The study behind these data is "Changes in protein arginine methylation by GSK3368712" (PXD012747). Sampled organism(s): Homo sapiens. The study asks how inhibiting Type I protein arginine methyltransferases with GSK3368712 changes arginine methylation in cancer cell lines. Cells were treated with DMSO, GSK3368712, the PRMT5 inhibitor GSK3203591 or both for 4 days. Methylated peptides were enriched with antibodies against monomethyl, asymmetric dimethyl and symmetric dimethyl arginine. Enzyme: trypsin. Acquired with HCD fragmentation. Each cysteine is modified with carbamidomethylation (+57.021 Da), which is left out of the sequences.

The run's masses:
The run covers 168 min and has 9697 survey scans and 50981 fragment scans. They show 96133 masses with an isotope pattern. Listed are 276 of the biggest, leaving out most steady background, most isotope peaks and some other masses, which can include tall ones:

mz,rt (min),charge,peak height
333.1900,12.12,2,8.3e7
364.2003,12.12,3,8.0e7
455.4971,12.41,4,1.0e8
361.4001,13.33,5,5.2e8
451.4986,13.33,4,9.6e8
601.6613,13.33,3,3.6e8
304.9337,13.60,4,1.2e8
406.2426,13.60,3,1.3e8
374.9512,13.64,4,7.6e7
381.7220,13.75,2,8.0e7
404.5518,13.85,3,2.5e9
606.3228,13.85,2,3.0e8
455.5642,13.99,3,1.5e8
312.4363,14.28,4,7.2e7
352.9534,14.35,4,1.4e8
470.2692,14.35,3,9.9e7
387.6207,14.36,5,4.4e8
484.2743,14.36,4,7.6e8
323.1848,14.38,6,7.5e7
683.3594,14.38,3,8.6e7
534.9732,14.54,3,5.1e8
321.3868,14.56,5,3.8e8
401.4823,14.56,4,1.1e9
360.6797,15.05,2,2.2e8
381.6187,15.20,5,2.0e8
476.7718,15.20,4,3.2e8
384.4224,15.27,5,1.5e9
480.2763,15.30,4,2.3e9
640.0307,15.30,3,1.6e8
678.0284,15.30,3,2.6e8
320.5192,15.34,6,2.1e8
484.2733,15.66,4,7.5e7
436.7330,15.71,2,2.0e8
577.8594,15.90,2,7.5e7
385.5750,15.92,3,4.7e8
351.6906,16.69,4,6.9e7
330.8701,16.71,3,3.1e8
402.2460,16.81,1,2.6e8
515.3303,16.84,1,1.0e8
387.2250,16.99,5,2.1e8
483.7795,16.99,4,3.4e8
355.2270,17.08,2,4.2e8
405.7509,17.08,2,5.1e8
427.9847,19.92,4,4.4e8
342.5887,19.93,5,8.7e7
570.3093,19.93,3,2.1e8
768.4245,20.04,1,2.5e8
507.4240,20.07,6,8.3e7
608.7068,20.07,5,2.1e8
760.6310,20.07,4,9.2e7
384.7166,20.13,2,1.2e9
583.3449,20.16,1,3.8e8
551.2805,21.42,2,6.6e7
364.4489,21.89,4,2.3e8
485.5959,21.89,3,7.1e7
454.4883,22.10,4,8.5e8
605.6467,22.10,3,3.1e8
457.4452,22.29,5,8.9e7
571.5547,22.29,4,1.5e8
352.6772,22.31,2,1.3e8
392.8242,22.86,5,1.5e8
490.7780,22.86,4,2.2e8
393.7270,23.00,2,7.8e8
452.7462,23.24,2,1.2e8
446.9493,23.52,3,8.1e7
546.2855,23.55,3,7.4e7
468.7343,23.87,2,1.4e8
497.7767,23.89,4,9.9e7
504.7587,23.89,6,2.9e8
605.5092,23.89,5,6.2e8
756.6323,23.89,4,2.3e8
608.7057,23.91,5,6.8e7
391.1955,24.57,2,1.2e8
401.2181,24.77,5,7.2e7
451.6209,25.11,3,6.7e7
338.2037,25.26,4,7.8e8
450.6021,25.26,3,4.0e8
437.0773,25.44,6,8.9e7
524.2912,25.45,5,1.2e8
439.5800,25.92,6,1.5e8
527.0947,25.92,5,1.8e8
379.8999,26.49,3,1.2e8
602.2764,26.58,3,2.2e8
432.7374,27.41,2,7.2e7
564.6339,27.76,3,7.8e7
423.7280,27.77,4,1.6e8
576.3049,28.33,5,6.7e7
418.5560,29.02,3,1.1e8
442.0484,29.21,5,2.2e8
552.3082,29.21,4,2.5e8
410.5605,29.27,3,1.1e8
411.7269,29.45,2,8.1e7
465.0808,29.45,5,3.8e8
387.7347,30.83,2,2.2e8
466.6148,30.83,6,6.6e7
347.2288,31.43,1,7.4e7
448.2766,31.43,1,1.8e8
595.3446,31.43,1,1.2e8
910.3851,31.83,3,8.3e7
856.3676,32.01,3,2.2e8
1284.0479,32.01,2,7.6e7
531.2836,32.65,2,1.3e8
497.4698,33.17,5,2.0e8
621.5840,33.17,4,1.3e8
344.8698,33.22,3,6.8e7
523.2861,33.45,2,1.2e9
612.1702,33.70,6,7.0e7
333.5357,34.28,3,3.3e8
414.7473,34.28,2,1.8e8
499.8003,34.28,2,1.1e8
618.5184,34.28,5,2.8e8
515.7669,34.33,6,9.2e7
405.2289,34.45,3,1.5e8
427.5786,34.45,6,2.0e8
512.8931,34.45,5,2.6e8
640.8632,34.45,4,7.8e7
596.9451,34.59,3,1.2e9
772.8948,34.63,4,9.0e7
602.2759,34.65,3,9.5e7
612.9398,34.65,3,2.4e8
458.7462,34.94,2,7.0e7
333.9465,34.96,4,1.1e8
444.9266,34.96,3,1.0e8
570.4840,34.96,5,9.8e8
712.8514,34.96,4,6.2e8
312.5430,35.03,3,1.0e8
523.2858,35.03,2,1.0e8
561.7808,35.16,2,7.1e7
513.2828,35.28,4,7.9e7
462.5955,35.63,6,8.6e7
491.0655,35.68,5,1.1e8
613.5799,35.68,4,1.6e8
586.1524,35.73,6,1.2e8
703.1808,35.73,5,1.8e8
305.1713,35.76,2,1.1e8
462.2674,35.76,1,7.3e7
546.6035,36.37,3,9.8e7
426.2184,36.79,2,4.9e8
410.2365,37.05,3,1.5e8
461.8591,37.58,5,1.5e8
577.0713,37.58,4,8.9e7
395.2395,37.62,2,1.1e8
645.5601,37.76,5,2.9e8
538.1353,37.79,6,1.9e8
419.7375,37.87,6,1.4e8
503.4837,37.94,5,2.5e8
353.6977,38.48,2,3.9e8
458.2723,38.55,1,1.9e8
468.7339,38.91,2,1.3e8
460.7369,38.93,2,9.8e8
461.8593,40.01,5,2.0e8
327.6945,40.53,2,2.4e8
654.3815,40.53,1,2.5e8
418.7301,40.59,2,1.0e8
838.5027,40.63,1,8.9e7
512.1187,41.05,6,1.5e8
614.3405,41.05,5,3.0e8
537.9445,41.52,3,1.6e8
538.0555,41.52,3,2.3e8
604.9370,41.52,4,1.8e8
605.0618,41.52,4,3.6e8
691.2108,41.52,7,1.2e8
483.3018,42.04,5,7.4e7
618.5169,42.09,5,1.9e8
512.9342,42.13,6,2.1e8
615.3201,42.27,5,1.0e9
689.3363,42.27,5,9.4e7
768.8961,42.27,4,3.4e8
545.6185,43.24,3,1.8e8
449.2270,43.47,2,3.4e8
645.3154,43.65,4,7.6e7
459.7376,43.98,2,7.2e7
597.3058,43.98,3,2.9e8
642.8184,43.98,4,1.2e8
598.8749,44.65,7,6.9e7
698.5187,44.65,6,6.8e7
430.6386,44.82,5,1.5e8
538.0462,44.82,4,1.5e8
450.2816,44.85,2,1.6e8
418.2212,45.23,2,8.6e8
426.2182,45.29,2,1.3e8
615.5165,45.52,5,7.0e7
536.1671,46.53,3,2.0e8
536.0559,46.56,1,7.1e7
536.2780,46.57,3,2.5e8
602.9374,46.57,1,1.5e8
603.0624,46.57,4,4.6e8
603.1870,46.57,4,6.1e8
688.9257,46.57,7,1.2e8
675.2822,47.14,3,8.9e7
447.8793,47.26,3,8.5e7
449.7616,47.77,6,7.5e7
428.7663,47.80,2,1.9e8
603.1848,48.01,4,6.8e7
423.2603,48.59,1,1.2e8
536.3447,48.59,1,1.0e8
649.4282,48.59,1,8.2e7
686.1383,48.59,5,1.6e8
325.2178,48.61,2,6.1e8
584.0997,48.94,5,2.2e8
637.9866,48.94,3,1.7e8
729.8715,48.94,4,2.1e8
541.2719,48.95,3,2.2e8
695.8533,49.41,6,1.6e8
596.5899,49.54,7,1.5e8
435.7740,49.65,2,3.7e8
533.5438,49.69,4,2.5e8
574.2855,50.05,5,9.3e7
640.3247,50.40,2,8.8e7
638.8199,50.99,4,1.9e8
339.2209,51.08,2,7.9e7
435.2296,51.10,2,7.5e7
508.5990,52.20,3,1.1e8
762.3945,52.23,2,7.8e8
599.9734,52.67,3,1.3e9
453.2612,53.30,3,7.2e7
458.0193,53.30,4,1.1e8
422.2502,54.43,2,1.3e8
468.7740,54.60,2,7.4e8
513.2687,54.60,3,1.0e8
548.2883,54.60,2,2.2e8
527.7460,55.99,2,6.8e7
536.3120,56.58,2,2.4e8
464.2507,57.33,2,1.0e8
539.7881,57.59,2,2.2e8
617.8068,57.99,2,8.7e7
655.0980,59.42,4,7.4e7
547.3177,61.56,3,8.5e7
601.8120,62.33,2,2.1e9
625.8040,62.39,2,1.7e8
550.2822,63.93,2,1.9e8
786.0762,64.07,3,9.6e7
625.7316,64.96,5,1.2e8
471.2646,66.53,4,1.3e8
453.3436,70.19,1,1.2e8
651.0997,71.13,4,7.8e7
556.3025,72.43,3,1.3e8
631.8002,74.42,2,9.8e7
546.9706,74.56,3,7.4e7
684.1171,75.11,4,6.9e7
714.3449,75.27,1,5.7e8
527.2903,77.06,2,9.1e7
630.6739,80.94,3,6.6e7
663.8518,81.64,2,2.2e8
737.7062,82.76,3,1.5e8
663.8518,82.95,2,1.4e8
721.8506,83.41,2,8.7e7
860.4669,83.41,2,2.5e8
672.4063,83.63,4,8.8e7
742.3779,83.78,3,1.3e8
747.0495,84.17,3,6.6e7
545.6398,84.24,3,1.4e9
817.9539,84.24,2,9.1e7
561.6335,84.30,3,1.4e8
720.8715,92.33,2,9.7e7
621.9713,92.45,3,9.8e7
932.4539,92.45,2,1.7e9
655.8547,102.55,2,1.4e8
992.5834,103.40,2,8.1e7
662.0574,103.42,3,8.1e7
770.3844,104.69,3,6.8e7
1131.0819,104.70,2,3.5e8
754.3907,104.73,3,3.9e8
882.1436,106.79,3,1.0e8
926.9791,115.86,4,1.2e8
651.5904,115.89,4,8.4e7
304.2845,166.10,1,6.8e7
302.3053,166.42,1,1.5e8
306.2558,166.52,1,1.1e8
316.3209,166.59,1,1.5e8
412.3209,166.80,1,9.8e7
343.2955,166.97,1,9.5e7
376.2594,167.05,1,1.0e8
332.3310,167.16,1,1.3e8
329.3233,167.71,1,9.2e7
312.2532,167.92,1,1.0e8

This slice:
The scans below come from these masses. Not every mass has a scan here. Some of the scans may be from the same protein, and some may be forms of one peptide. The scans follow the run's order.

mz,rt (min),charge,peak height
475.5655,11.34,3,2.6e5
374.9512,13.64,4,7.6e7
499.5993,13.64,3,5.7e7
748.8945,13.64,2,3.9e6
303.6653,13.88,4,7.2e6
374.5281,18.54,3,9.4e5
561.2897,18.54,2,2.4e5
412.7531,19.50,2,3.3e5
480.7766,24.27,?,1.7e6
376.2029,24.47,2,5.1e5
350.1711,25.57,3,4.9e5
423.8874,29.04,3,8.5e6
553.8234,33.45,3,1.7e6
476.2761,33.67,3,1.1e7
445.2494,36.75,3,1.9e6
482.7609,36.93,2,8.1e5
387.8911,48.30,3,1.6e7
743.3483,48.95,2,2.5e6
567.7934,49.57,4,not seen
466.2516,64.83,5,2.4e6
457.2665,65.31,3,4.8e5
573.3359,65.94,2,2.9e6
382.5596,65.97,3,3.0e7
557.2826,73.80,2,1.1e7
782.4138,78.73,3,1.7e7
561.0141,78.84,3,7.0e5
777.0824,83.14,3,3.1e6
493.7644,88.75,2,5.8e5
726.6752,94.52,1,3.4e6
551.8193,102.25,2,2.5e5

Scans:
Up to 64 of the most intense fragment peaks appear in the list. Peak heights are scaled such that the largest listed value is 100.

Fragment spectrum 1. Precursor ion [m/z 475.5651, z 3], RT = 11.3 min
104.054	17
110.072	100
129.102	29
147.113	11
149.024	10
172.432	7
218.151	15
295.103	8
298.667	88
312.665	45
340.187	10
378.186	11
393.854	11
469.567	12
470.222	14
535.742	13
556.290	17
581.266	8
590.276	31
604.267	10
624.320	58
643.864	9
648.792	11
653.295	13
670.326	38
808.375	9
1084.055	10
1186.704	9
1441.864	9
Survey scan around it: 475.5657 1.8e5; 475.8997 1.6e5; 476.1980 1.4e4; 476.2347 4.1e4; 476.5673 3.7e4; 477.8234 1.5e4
Match: STR[Dimethyl]GGHMNSGGHAK
Estimated confidence: 35%
Ion assignments: {"147.113": "y1+", "218.151": "y2+", "556.290": "y6+", "670.326": "y7+", "624.320": "b6+", "312.665": "b6++", "378.186": "b7++", "535.742": "b11++", "604.267": "b12++", "129.102": "y1-H2O+", "653.295": "y7-NH3+", "469.567": "prec-H2O+++", "104.054": "immonium M", "110.072": "immonium H"}

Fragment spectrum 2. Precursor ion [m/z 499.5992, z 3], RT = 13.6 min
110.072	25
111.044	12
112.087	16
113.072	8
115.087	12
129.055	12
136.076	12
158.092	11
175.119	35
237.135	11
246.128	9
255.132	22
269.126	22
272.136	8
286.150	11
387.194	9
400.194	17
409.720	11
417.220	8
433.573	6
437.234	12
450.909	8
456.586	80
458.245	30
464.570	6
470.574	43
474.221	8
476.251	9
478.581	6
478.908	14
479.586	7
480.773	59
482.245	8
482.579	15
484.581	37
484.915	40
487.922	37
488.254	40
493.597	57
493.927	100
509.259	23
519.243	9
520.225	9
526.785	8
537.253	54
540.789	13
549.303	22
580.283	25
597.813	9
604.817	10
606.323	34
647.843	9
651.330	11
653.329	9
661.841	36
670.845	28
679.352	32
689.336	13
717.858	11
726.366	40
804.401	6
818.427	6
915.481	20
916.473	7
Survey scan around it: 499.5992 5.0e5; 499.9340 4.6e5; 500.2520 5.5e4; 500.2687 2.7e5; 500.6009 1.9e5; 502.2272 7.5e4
Match: ERNHPR[Dimethyl]VYQNR
Estimated confidence: 90%
Ion assignments: {"175.119": "y1+", "417.220": "y3+", "580.283": "y4+", "679.352": "y5+", "480.773": "y7++", "549.303": "y8++", "606.323": "y9++", "456.586": "y10+++", "286.150": "b2+", "400.194": "b3+", "537.253": "b4+", "409.720": "b6++", "540.789": "b8++", "604.817": "b9++", "661.841": "b10++", "158.092": "y1-NH3+", "272.136": "y2-NH3+", "597.813": "y9-NH3++", "519.243": "b4-H2O+", "520.225": "b4-NH3+", "653.329": "b10-NH3++", "509.259": "a4+", "493.597": "prec-H2O+++", "493.927": "prec-NH3+++", "110.072": "immonium H", "112.087": "immonium R-NH3", "136.076": "immonium Y"}

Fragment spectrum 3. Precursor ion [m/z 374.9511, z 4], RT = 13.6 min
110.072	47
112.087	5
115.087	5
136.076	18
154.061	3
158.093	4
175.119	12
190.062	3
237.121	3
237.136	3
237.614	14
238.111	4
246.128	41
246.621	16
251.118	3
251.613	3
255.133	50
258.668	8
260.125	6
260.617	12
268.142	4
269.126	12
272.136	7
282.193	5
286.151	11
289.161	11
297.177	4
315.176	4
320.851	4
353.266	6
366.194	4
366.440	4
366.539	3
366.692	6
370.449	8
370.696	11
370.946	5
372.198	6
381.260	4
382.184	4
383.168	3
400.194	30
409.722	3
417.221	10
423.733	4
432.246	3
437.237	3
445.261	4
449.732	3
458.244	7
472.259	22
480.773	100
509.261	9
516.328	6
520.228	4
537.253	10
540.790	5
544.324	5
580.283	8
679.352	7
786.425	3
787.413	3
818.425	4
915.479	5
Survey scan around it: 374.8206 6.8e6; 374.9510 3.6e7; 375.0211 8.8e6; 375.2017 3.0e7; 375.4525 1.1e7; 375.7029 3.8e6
The same neutral mass as scan 2, at another charge and at about the same time. The peaks in common include scan 2's b4+, b6++, b8++, y1+, y3+, y4+, y5+ and y7++.
Match: ERNHPR[Dimethyl]VYQNR
Estimated confidence: 90%
Ion assignments: {"175.119": "y1+", "289.161": "y2+", "417.221": "y3+", "580.283": "y4+", "679.352": "y5+", "432.246": "y6++", "480.773": "y7++", "320.851": "y7+++", "366.539": "y8+++", "286.151": "b2+", "400.194": "b3+", "537.253": "b4+", "269.126": "b4++", "409.722": "b6++", "540.790": "b8++", "158.093": "y1-NH3+", "272.136": "y2-NH3+", "423.733": "y6-NH3++", "472.259": "y7-NH3++", "268.142": "b2-H2O+", "382.184": "b3-H2O+", "383.168": "b3-NH3+", "520.228": "b4-NH3+", "260.125": "b4-H2O++", "260.617": "b4-NH3++", "372.198": "a3+", "509.261": "a4+", "370.449": "prec-H2O++++", "370.696": "prec-NH3++++", "282.193": "internal-PR[Dimethyl]", "381.260": "internal-PR[Dimethyl]V", "544.324": "internal-PR[Dimethyl]VY", "786.425": "internal-PR[Dimethyl]VYQN", "110.072": "immonium H", "112.087": "immonium R-NH3", "136.076": "immonium Y", "370.946": "prec-NH3++++ 13C"}

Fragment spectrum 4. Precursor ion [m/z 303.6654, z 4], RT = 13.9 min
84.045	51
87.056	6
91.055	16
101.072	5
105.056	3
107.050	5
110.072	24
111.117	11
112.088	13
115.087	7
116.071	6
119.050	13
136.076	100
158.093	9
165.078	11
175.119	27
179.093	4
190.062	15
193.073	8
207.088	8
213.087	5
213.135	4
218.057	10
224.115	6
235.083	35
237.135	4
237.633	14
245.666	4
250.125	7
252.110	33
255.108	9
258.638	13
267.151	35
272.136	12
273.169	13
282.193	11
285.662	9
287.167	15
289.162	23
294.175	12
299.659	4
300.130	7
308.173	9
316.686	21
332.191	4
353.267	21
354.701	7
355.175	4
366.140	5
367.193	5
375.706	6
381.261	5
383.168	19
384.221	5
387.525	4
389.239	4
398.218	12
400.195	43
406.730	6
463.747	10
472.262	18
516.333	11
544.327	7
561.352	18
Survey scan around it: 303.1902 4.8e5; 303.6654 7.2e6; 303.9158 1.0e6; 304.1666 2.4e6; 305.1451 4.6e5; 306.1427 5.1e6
Relative to scan 3, this peptide measures about 285.14 Da lighter. The peaks in common include scan 3's y1+ and y2+. Shifted by that mass, divided by the ion's charge: scan 3's b4+ to 252.110 (b2+ here), b6++ to 267.151 (b4++ here), b8++ to 398.218 (b6++ here).
Match: NHPR[Dimethyl]VYQNR
Estimated confidence: 85%
Ion assignments: {"175.119": "y1+", "289.162": "y2+", "252.110": "b2+", "267.151": "b4++", "316.686": "b5++", "398.218": "b6++", "158.093": "y1-NH3+", "272.136": "y2-NH3+", "400.195": "y3-NH3+", "472.262": "y7-NH3++", "235.083": "b2-NH3+", "258.638": "b4-NH3++", "308.173": "b5-NH3++", "87.056": "a1+", "224.115": "a2+", "282.193": "internal-PR[Dimethyl]", "381.261": "internal-PR[Dimethyl]V", "544.327": "internal-PR[Dimethyl]VY", "84.045": "immonium Q-NH3", "101.072": "immonium Q", "110.072": "immonium H", "112.088": "immonium R-NH3", "136.076": "immonium Y"}

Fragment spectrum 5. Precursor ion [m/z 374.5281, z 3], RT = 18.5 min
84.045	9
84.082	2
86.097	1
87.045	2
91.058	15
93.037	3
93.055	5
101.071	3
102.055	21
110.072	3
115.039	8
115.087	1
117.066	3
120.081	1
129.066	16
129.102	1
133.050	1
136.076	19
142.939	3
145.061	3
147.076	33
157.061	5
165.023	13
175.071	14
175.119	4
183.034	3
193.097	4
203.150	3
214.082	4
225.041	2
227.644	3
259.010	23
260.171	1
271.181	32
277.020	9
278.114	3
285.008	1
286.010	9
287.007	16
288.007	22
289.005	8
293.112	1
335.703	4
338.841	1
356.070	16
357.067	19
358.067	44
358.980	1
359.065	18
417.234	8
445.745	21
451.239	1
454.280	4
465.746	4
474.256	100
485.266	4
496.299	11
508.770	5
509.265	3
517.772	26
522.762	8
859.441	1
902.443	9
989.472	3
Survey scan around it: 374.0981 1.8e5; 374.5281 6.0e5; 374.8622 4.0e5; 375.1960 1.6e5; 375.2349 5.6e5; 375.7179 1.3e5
Match: SSGGYEPR[Dimethyl]GR[Dimethyl]
Estimated confidence: 85%
Ion assignments: {"203.150": "y1+", "260.171": "y2+", "271.181": "y4++", "335.703": "y5++", "417.234": "y6++", "445.745": "y7++", "474.256": "y8++", "517.772": "y9++", "175.071": "b2+", "465.746": "y8-NH3++", "508.770": "y9-H2O++", "157.061": "b2-H2O+", "214.082": "b3-H2O+", "147.076": "a2+", "117.066": "internal-SG-CO", "145.061": "internal-SG", "278.114": "internal-GGY", "293.112": "internal-YE", "84.045": "immonium E-H2O", "102.055": "immonium E", "136.076": "immonium Y"}

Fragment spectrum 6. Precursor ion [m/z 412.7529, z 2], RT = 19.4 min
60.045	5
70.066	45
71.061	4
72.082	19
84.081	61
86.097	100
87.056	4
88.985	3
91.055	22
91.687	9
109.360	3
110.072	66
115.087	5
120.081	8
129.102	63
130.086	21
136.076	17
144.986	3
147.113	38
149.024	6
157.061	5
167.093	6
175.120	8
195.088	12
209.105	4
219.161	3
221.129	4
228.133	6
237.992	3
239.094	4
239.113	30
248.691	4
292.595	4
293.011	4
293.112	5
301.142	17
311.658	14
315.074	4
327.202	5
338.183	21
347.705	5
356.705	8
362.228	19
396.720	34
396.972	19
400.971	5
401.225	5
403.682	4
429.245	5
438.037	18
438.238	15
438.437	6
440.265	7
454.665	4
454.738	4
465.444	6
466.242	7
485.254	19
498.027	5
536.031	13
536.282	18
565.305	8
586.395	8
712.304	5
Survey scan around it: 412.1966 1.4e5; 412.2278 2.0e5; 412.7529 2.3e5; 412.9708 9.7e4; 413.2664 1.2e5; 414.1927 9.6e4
Match: THVQVIK
Estimated confidence: 95%
Ion assignments: {"147.113": "y1+", "586.395": "y5+", "362.228": "y6++", "239.113": "b2+", "338.183": "b3+", "466.242": "b4+", "565.305": "b5+", "129.102": "y1-H2O+", "130.086": "y1-NH3+", "327.202": "internal-VQV", "72.082": "immonium V", "84.081": "immonium K-NH3", "86.097": "immonium L/I", "110.072": "immonium H"}

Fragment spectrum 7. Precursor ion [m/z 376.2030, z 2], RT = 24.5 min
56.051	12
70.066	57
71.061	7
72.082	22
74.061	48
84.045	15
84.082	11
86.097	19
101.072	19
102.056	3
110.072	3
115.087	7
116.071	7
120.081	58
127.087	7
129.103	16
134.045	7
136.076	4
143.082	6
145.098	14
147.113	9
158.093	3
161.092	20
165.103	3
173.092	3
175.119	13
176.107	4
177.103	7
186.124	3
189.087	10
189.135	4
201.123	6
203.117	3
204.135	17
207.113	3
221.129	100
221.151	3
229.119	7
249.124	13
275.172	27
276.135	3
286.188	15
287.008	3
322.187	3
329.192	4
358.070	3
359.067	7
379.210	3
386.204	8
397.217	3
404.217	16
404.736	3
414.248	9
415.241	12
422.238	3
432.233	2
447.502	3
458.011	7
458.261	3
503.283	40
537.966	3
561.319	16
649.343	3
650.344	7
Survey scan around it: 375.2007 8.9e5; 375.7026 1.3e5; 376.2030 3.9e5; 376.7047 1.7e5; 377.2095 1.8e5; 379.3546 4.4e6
Match: TFVEAGK
Estimated confidence: 99%
Ion assignments: {"147.113": "y1+", "204.135": "y2+", "275.172": "y3+", "404.217": "y4+", "503.283": "y5+", "249.124": "b2+", "129.103": "y1-H2O+", "186.124": "y2-H2O+", "386.204": "y4-H2O+", "74.061": "a1+", "221.129": "a2+", "201.123": "internal-VE-CO", "229.119": "internal-VE", "72.082": "immonium V", "84.045": "immonium E-H2O", "84.082": "immonium K-NH3", "102.056": "immonium E", "120.081": "immonium F"}

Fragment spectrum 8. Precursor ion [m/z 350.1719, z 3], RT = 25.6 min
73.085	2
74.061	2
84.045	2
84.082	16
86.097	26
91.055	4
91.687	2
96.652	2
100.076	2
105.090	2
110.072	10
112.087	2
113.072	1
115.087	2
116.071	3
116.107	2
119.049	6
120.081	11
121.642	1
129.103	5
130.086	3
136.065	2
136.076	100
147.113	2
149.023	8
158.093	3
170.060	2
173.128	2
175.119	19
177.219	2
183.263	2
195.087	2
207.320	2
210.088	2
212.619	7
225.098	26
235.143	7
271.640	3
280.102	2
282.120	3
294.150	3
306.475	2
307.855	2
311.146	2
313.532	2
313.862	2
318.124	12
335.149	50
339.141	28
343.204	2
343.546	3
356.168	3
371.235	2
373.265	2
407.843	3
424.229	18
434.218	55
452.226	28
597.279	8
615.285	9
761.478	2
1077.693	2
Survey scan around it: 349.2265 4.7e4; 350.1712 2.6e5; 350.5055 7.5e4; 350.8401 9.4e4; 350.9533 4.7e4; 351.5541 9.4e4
Match: SHGGIYVCR
Estimated confidence: 99%
Ion assignments: {"175.119": "y1+", "335.149": "y2+", "434.218": "y3+", "597.279": "y4+", "225.098": "b2+", "282.120": "b3+", "339.141": "b4+", "452.226": "b5+", "615.285": "b6+", "158.093": "y1-NH3+", "318.124": "y2-NH3+", "311.146": "a4+", "424.229": "a5+", "195.087": "internal-HG", "86.097": "immonium L/I", "110.072": "immonium H", "112.087": "immonium R-NH3", "136.076": "immonium Y"}

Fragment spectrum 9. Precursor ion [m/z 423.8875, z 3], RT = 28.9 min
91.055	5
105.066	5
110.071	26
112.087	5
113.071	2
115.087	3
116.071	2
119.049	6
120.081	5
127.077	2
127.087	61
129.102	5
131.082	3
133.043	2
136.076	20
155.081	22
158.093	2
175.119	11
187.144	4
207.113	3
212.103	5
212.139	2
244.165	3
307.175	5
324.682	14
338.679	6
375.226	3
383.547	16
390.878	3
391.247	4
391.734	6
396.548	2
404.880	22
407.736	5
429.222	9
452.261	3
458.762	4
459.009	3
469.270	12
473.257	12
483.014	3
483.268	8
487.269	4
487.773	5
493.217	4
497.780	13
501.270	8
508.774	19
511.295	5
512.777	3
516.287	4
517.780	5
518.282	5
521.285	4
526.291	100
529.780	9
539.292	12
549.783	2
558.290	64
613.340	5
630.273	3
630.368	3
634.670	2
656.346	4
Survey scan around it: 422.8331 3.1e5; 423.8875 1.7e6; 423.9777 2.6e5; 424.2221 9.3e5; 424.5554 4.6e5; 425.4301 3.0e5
Match: GPGGPR[Dimethyl]GGLGGGM[Oxidation]R
Estimated confidence: 35%
Ion assignments: {"175.119": "y1+", "493.217": "y5+", "501.270": "y10++", "529.780": "y11++", "558.290": "y12++", "404.880": "y13+++", "155.081": "b2+", "212.103": "b3+", "158.093": "y1-NH3+", "429.222": "y5-CH4SO+", "656.346": "y8-CH4SO+", "469.270": "y10-CH4SO++", "497.780": "y11-CH4SO++", "526.291": "y12-CH4SO++", "549.783": "y12-NH3++", "127.087": "a2+", "112.087": "immonium R-NH3"}

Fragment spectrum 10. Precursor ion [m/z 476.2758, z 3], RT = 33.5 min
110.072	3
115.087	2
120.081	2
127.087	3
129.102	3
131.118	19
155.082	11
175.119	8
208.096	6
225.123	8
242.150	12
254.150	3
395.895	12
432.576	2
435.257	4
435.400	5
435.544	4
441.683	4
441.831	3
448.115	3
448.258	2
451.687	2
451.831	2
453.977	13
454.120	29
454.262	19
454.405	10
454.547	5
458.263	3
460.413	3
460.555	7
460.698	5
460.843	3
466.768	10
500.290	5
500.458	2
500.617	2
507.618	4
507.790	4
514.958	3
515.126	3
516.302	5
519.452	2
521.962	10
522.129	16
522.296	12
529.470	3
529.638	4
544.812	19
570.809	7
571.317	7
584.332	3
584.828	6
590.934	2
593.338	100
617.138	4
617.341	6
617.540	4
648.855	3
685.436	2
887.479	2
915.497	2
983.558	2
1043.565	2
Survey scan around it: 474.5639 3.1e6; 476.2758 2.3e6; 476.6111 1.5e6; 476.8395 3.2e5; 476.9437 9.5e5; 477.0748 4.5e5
Match: LQPGVGTSGR[Dimethyl]GTLR
Estimated confidence: 35%
Ion assignments: {"175.119": "y1+", "466.768": "y9++", "516.302": "y10++", "544.812": "y11++", "593.338": "y12++", "395.895": "y12+++", "242.150": "b2+", "915.497": "y9-NH3+", "507.790": "y10-NH3++", "584.332": "y12-H2O++", "584.828": "y12-NH3++", "648.855": "y13-NH3++", "225.123": "b2-NH3+", "254.150": "internal-PGV"}

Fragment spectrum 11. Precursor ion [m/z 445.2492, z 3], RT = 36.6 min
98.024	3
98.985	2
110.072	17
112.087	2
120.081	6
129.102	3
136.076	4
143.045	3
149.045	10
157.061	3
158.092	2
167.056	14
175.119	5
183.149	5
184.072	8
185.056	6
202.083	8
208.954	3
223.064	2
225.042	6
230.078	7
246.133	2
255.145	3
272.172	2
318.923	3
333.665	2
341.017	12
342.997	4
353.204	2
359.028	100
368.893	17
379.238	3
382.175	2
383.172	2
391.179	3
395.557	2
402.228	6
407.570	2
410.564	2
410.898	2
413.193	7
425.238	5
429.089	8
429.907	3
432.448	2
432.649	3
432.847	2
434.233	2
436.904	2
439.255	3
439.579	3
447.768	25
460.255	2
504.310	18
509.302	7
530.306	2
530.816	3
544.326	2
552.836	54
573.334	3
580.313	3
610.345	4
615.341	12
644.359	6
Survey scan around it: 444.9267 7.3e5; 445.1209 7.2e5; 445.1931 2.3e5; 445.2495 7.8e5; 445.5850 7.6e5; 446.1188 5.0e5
Match: NDPLHR[Dimethyl]LSTPR
Estimated confidence: 90%
Ion assignments: {"175.119": "y1+", "272.172": "y2+", "460.255": "y4+", "573.334": "y5+", "379.238": "y6++", "447.768": "y7++", "504.310": "y8++", "552.836": "y9++", "368.893": "y9+++", "610.345": "y10++", "230.078": "b2+", "580.313": "b10++", "158.092": "y1-NH3+", "255.145": "y2-NH3+", "439.255": "y7-NH3++", "544.326": "y9-NH3++", "202.083": "a2+", "439.579": "prec-NH3+++", "110.072": "immonium H", "112.087": "immonium R-NH3"}

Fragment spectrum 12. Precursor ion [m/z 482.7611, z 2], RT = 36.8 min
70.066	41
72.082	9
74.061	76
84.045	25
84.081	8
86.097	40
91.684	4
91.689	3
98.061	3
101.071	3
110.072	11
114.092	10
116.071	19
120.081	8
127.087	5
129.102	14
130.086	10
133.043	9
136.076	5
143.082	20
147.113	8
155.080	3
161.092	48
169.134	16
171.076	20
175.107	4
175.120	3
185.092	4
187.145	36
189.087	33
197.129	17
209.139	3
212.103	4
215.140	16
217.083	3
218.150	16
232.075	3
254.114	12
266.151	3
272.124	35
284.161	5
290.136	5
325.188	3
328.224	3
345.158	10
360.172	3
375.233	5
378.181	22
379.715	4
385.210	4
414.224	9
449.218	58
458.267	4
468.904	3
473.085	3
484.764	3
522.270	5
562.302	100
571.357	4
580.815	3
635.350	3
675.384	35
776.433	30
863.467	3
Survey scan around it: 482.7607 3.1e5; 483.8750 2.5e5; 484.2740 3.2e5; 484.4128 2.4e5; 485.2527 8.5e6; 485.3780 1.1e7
Match: TSTILACAK
Estimated confidence: 99%
Ion assignments: {"147.113": "y1+", "218.150": "y2+", "378.181": "y3+", "449.218": "y4+", "562.302": "y5+", "675.384": "y6+", "776.433": "y7+", "863.467": "y8+", "189.087": "b2+", "290.136": "b3+", "129.102": "y1-H2O+", "130.086": "y1-NH3+", "360.172": "y3-H2O+", "379.715": "y7-H2O++", "171.076": "b2-H2O+", "272.124": "b3-H2O+", "385.210": "b4-H2O+", "74.061": "a1+", "161.092": "a2+", "187.145": "internal-TI-CO", "197.129": "internal-TI-H2O", "215.140": "internal-TI", "232.075": "internal-AC", "328.224": "internal-TIL", "345.158": "internal-LAC", "84.081": "immonium K-NH3", "86.097": "immonium L/I", "133.043": "immonium C(cam)"}

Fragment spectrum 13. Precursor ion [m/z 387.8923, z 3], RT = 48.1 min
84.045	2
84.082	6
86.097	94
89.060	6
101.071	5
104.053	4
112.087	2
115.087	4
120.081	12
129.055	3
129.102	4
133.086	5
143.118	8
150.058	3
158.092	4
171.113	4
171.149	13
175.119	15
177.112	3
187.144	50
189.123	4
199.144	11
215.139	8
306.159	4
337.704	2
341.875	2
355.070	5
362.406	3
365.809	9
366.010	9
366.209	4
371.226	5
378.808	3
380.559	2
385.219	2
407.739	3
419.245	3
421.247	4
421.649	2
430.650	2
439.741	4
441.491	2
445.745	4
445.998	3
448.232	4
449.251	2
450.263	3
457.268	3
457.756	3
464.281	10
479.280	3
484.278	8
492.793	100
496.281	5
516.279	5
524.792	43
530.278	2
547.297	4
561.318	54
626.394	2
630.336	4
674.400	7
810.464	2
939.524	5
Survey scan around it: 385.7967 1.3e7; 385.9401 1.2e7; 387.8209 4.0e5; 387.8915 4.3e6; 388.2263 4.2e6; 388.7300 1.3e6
Match: IGLR[Dimethyl]M[Oxidation]QLMR
Estimated confidence: 90%
Ion assignments: {"175.119": "y1+", "306.159": "y2+", "419.245": "y3+", "547.297": "y4+", "439.741": "y6++", "496.281": "y7++", "524.792": "y8++", "171.113": "b2+", "158.092": "y1-NH3+", "530.278": "y4-NH3+", "630.336": "y5-CH4SO+", "407.739": "y6-CH4SO++", "464.281": "y7-CH4SO++", "492.793": "y8-CH4SO++", "516.279": "y8-NH3++", "143.118": "a2+", "84.045": "immonium Q-NH3", "86.097": "immonium L/I", "101.071": "immonium Q", "104.053": "immonium M", "112.087": "immonium R-NH3"}

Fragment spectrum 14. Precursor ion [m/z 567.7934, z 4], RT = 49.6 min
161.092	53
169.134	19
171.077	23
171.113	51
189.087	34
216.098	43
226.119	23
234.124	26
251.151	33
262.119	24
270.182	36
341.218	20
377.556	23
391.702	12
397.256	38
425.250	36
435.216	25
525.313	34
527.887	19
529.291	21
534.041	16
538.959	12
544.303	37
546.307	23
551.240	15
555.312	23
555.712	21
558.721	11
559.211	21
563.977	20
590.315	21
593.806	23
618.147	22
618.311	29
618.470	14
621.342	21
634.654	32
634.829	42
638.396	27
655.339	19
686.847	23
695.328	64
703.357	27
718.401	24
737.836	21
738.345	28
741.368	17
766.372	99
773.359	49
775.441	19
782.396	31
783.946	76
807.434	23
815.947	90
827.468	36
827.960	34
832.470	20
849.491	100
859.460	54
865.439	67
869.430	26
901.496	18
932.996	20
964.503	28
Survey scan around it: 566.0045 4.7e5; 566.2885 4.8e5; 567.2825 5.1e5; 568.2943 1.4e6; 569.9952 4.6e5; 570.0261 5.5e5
Match: TSTNFSPM[Oxidation]R[Dimethyl]PQQPNLQHLK
Estimated confidence: 35%
Ion assignments: {"397.256": "y3+", "525.313": "y4+", "638.396": "y5+", "849.491": "y7+", "425.250": "y7++", "815.947": "y13++", "544.303": "y13+++", "859.460": "y14++", "932.996": "y15++", "189.087": "b2+", "551.240": "b5+", "832.470": "y7-NH3+", "783.946": "y13-CH4SO++", "807.434": "y13-NH3++", "171.077": "b2-H2O+", "161.092": "a2+", "782.396": "internal-PM[Oxidation]R[Dimethyl]PQQ"}

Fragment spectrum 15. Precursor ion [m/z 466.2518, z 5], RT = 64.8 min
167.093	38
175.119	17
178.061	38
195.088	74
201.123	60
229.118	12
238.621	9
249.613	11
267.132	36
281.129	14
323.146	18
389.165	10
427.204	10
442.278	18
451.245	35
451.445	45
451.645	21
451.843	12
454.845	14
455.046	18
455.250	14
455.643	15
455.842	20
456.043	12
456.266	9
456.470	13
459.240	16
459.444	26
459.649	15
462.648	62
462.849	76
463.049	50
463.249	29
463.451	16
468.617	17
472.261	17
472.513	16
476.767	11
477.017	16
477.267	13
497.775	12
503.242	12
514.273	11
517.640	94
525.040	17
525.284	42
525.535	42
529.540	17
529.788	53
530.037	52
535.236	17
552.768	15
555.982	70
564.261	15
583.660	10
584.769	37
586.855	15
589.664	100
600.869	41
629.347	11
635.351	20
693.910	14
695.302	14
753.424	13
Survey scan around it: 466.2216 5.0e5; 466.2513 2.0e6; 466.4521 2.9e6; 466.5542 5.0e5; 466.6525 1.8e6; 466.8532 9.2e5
Match: GHQTHTDFWGAR[Dimethyl]PPRLPLGR
Estimated confidence: 20%
Other contenders: GHQTHTDFWGARPPR[Dimethyl]LPLGR (confidence 15%)
Ion assignments (best match): {"175.119": "y1+", "442.278": "y4+", "468.617": "y12+++", "517.640": "y13+++", "555.982": "y14+++", "589.664": "y15+++", "635.351": "y16+++", "454.845": "y19^5", "195.088": "b2+", "323.146": "b3+", "281.129": "b5++", "389.165": "b7++", "600.869": "y11-NH3++", "693.910": "y12-NH3++", "167.093": "a2+", "462.648": "prec-H2O^5", "462.849": "prec-NH3^5", "455.046": "y19^5 13C", "455.250": "y19^5 13C2", "463.049": "prec-NH3^5 13C", "463.249": "prec-NH3^5 13C2", "463.451": "prec-NH3^5 13C3"}

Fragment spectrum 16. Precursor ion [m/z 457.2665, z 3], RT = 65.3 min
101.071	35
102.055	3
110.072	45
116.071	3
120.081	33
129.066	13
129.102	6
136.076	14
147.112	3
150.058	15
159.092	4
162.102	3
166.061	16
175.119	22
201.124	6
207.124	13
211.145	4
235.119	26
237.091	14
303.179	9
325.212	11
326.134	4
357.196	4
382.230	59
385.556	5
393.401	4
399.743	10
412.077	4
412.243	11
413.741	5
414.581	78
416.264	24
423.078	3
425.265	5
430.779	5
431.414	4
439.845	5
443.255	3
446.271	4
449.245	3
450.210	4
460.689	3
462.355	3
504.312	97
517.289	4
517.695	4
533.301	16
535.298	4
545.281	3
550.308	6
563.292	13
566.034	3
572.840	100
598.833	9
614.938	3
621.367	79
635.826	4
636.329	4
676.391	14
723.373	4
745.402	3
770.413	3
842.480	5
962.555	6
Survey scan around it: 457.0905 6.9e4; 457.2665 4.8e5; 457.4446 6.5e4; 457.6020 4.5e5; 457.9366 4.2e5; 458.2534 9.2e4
Match: GAPHFR[Dimethyl]FIIAGR
Estimated confidence: 85%
Ion assignments: {"175.119": "y1+", "303.179": "y3+", "416.264": "y4+", "430.779": "y7++", "504.312": "y8++", "572.840": "y9++", "382.230": "y9+++", "621.367": "y10++", "414.581": "y10+++", "129.066": "b2+", "101.071": "a2+", "207.124": "internal-PH-CO", "235.119": "internal-PH", "110.072": "immonium H", "120.081": "immonium F"}

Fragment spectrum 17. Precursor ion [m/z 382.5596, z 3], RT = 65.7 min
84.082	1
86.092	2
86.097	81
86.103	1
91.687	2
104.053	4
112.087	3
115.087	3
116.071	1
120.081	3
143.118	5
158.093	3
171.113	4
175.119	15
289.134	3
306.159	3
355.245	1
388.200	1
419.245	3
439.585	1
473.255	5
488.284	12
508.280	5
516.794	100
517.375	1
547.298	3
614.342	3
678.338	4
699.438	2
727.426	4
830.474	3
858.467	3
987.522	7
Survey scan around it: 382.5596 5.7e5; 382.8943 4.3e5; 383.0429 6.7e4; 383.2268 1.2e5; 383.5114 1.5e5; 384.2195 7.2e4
Against scan 13, this peptide measures about 16.00 Da lighter. Shared peaks include scan 13's b2+, y1+, y2+, y3+ and y4+. Shifted by that mass, divided by the ion's charge: scan 13's y7++ to 488.284, y8++ to 516.794.
Match: IGLR[Dimethyl]MQLMR
Estimated confidence: 85%
Ion assignments: {"175.119": "y1+", "306.159": "y2+", "419.245": "y3+", "547.298": "y4+", "678.338": "y5+", "488.284": "y7++", "516.794": "y8++", "171.113": "b2+", "727.426": "b6+", "158.093": "y1-NH3+", "289.134": "y2-NH3+", "508.280": "y8-NH3++", "143.118": "a2+", "699.438": "a6+", "355.245": "internal-GLR[Dimethyl]", "86.097": "immonium L/I", "104.053": "immonium M", "112.087": "immonium R-NH3"}

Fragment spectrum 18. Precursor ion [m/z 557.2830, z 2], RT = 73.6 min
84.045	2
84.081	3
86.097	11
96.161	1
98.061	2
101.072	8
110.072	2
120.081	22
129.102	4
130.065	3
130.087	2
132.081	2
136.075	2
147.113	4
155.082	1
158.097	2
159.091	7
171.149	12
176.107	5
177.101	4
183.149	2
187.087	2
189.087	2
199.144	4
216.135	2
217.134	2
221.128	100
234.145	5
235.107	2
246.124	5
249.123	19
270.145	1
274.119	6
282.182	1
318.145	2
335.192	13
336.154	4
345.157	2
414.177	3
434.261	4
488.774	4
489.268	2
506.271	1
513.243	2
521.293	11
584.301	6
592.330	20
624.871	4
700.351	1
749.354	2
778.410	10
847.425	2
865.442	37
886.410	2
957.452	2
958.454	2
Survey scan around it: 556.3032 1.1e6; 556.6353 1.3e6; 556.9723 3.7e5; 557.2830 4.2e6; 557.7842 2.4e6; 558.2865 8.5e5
Match: TFSWASVTSK
Estimated confidence: 99%
Ion assignments: {"147.113": "y1+", "234.145": "y2+", "335.192": "y3+", "434.261": "y4+", "521.293": "y5+", "592.330": "y6+", "778.410": "y7+", "865.442": "y8+", "249.123": "b2+", "336.154": "b3+", "129.102": "y1-H2O+", "130.087": "y1-NH3+", "216.135": "y2-H2O+", "847.425": "y8-H2O+", "318.145": "b3-H2O+", "221.128": "a2+", "189.087": "internal-TS", "235.107": "internal-FS", "246.124": "internal-SW-CO", "274.119": "internal-SW", "345.157": "internal-SWA", "84.081": "immonium K-NH3", "120.081": "immonium F", "159.091": "immonium W"}

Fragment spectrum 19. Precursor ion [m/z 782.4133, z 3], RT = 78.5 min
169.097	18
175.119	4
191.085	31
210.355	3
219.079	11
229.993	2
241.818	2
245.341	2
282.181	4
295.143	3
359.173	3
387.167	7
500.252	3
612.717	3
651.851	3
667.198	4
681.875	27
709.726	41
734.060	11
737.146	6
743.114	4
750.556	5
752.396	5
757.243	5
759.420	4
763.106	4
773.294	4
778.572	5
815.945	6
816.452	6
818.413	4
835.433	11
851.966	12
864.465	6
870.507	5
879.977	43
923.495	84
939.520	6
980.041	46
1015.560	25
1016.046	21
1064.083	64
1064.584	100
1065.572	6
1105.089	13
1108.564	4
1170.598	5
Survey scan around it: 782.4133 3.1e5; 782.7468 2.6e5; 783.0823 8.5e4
Match: M[Oxidation]APALSGANLTSPR[Dimethyl]VPLSAYER
Estimated confidence: 35%
Ion assignments: {"175.119": "y1+", "835.433": "y7+", "651.851": "y11++", "815.945": "y14++", "879.977": "y16++", "923.495": "y17++", "980.041": "y18++", "1015.560": "y19++", "1064.083": "y20++", "709.726": "y20+++", "219.079": "b2+", "387.167": "b4+", "500.252": "b5+", "818.413": "y7-NH3+", "851.966": "b17-H2O++", "191.085": "a2+", "359.173": "a4+", "169.097": "internal-AP", "282.181": "internal-PAL", "816.452": "y14++ 13C", "1064.584": "y20++ 13C"}

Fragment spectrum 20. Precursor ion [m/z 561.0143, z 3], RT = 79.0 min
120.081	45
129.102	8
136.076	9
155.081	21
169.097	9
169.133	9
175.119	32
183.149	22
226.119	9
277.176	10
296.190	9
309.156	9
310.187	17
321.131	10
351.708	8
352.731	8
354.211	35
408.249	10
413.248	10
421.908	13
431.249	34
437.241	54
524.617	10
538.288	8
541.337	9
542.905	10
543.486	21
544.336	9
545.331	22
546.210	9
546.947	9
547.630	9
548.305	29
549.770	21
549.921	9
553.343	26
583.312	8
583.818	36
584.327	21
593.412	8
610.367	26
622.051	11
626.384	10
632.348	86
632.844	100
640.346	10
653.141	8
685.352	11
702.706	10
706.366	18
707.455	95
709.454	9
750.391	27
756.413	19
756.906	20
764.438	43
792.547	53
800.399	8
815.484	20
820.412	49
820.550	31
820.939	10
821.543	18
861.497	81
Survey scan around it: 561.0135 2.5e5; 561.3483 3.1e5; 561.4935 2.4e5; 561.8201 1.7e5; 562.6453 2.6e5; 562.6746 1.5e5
Match: VR[Dimethyl]PVLNLPGPGPALPR
Estimated confidence: 85%
Ion assignments: {"175.119": "y1+", "553.343": "y5+", "277.176": "y5++", "610.367": "y6+", "354.211": "y7++", "764.438": "y8+", "861.497": "y9+", "431.249": "y9++", "593.412": "b5+", "707.455": "b6+", "820.550": "b7+", "792.547": "a7+", "226.119": "internal-GPA", "309.156": "internal-PGPG"}

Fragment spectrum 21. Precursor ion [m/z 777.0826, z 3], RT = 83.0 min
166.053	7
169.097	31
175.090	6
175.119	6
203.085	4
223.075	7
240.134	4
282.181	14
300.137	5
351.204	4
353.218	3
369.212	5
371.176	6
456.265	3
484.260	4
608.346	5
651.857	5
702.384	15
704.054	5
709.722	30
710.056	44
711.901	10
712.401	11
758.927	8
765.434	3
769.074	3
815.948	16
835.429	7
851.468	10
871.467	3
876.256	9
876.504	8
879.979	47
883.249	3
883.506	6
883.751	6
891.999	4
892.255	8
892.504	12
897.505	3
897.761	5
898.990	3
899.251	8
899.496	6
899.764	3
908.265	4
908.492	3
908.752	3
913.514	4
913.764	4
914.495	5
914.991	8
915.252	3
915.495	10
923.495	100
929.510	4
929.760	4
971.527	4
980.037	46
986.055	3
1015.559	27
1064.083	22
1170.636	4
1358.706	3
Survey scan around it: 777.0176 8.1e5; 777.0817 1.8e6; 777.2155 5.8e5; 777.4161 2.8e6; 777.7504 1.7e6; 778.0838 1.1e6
Match: MAPALSGANLTSPR[Dimethyl]VPLSAYER
Estimated confidence: 85%
Ion assignments: {"175.119": "y1+", "835.429": "y7+", "608.346": "y10++", "651.857": "y11++", "702.384": "y12++", "758.927": "y13++", "815.948": "y14++", "851.468": "y15++", "879.979": "y16++", "923.495": "y17++", "980.037": "y18++", "1015.559": "y19++", "1064.083": "y20++", "709.722": "y20+++", "203.085": "b2+", "300.137": "b3+", "371.176": "b4+", "484.260": "b5+", "871.467": "y16-NH3++", "914.495": "y17-H2O++", "914.991": "y17-NH3++", "971.527": "y18-NH3++", "175.090": "a2+", "456.265": "a5+", "169.097": "internal-AP", "240.134": "internal-APA", "282.181": "internal-PAL", "353.218": "internal-APAL", "369.212": "internal-PALS", "710.056": "y20+++ 13C", "915.495": "y17-NH3++ 13C"}

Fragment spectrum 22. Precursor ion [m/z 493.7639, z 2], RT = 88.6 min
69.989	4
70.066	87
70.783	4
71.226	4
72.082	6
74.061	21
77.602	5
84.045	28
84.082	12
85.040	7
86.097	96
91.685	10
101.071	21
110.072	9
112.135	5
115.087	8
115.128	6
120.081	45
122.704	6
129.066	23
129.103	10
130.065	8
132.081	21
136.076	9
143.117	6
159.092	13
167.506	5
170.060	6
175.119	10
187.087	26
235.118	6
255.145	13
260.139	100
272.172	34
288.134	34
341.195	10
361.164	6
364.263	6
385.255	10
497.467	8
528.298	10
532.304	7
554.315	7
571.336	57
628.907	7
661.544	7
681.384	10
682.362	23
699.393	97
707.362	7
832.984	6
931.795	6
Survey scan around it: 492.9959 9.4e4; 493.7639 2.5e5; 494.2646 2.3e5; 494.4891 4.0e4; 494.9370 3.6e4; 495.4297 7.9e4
Match: TWQWLPR
Estimated confidence: 99%
Ion assignments: {"175.119": "y1+", "272.172": "y2+", "385.255": "y3+", "571.336": "y4+", "699.393": "y5+", "288.134": "b2+", "255.145": "y2-NH3+", "682.362": "y5-NH3+", "74.061": "a1+", "260.139": "a2+", "70.066": "immonium P", "84.045": "immonium Q-NH3", "86.097": "immonium L/I", "101.071": "immonium Q", "159.092": "immonium W"}

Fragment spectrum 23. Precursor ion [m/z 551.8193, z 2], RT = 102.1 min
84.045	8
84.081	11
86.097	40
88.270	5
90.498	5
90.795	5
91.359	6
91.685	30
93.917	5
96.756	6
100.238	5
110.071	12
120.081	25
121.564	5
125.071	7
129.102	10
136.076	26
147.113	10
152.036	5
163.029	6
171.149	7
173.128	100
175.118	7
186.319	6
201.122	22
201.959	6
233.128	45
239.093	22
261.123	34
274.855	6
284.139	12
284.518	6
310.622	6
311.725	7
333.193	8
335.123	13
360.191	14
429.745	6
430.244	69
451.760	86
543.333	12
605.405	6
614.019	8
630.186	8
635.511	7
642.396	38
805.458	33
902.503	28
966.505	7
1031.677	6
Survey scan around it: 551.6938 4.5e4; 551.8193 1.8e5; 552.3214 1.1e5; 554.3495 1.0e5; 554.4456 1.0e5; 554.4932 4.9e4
Match: SLPYVLPWK
Estimated confidence: 99%
Ion assignments: {"147.113": "y1+", "333.193": "y2+", "430.244": "y3+", "543.333": "y4+", "642.396": "y5+", "805.458": "y6+", "902.503": "y7+", "451.760": "y7++", "201.122": "b2+", "129.102": "y1-H2O+", "173.128": "a2+", "233.128": "internal-PY-CO", "261.123": "internal-PY", "284.139": "internal-PW", "360.191": "internal-PYV", "84.081": "immonium K-NH3", "86.097": "immonium L/I", "136.076": "immonium Y"}

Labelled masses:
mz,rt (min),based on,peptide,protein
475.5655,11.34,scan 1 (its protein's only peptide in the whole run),STR[Dimethyl]GGHMNSGGHAK (only a guess),"ARHGEF5, if the peptide is right (rests on one peptide)"
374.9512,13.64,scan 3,ERNHPR[Dimethyl]VYQNR,THRAP3
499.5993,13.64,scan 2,ERNHPR[Dimethyl]VYQNR,THRAP3
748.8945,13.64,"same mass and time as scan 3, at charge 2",ERNHPR[Dimethyl]VYQNR,THRAP3
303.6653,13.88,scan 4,NHPR[Dimethyl]VYQNR,THRAP3
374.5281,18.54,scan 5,SSGGYEPR[Dimethyl]GR[Dimethyl],FUS
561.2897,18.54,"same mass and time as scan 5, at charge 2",SSGGYEPR[Dimethyl]GR[Dimethyl],FUS
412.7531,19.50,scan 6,THVQVIK,HDAC7
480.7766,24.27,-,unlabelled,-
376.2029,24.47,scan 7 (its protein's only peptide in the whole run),TFVEAGK,BCCIP (rests on one peptide)
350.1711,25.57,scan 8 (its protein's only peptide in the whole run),SHGGIYVCR,CD79A (rests on one peptide)
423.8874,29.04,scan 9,GPGGPR[Dimethyl]GGLGGGM[Oxidation]R (only a guess),"G3BP1, if the peptide is right"
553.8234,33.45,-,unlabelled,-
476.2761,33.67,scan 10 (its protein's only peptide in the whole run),LQPGVGTSGR[Dimethyl]GTLR (only a guess),"LIX1L, if the peptide is right (rests on one peptide)"
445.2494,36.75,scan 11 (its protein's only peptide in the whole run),NDPLHR[Dimethyl]LSTPR,AUTS2 (rests on one peptide)
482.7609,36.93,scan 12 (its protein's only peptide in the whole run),TSTILACAK,RFC5 (rests on one peptide)
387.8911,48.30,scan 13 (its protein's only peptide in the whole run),IGLR[Dimethyl]M[Oxidation]QLMR,TFEB (rests on one peptide)
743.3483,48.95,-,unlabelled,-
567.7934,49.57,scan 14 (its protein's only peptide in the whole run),TSTNFSPM[Oxidation]R[Dimethyl]PQQPNLQHLK (only a guess),"PHF3, if the peptide is right (rests on one peptide)"
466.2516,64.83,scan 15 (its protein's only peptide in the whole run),GHQTHTDFWGAR[Dimethyl]PPRLPLGR (only a guess),"RNF115, if the peptide is right (rests on one peptide)"
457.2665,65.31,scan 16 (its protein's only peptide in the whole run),GAPHFR[Dimethyl]FIIAGR,TAF6L (rests on one peptide)
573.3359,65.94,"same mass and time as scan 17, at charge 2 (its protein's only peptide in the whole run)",IGLR[Dimethyl]MQLMR,TFEB (rests on one peptide)
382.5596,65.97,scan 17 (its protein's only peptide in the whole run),IGLR[Dimethyl]MQLMR,TFEB (rests on one peptide)
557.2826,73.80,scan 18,TFSWASVTSK,G3BP1
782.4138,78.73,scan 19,M[Oxidation]APALSGANLTSPR[Dimethyl]VPLSAYER (only a guess),"SRRM2, if the peptide is right"
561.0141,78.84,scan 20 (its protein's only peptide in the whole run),VR[Dimethyl]PVLNLPGPGPALPR,MISP3 (rests on one peptide)
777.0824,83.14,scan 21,MAPALSGANLTSPR[Dimethyl]VPLSAYER,SRRM2
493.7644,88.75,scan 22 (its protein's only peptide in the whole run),TWQWLPR,BRPF1 (or a close relative) (rests on one peptide)
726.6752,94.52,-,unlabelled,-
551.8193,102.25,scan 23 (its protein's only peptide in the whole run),SLPYVLPWK,GTSF1 (rests on one peptide)

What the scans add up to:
- Scans 2, 3 and 4: 2 peptides of Thyroid hormone receptor-associated protein 3 (THRAP3, Q9Y2W1). These scans cover residues 61-71 of its 955 residues.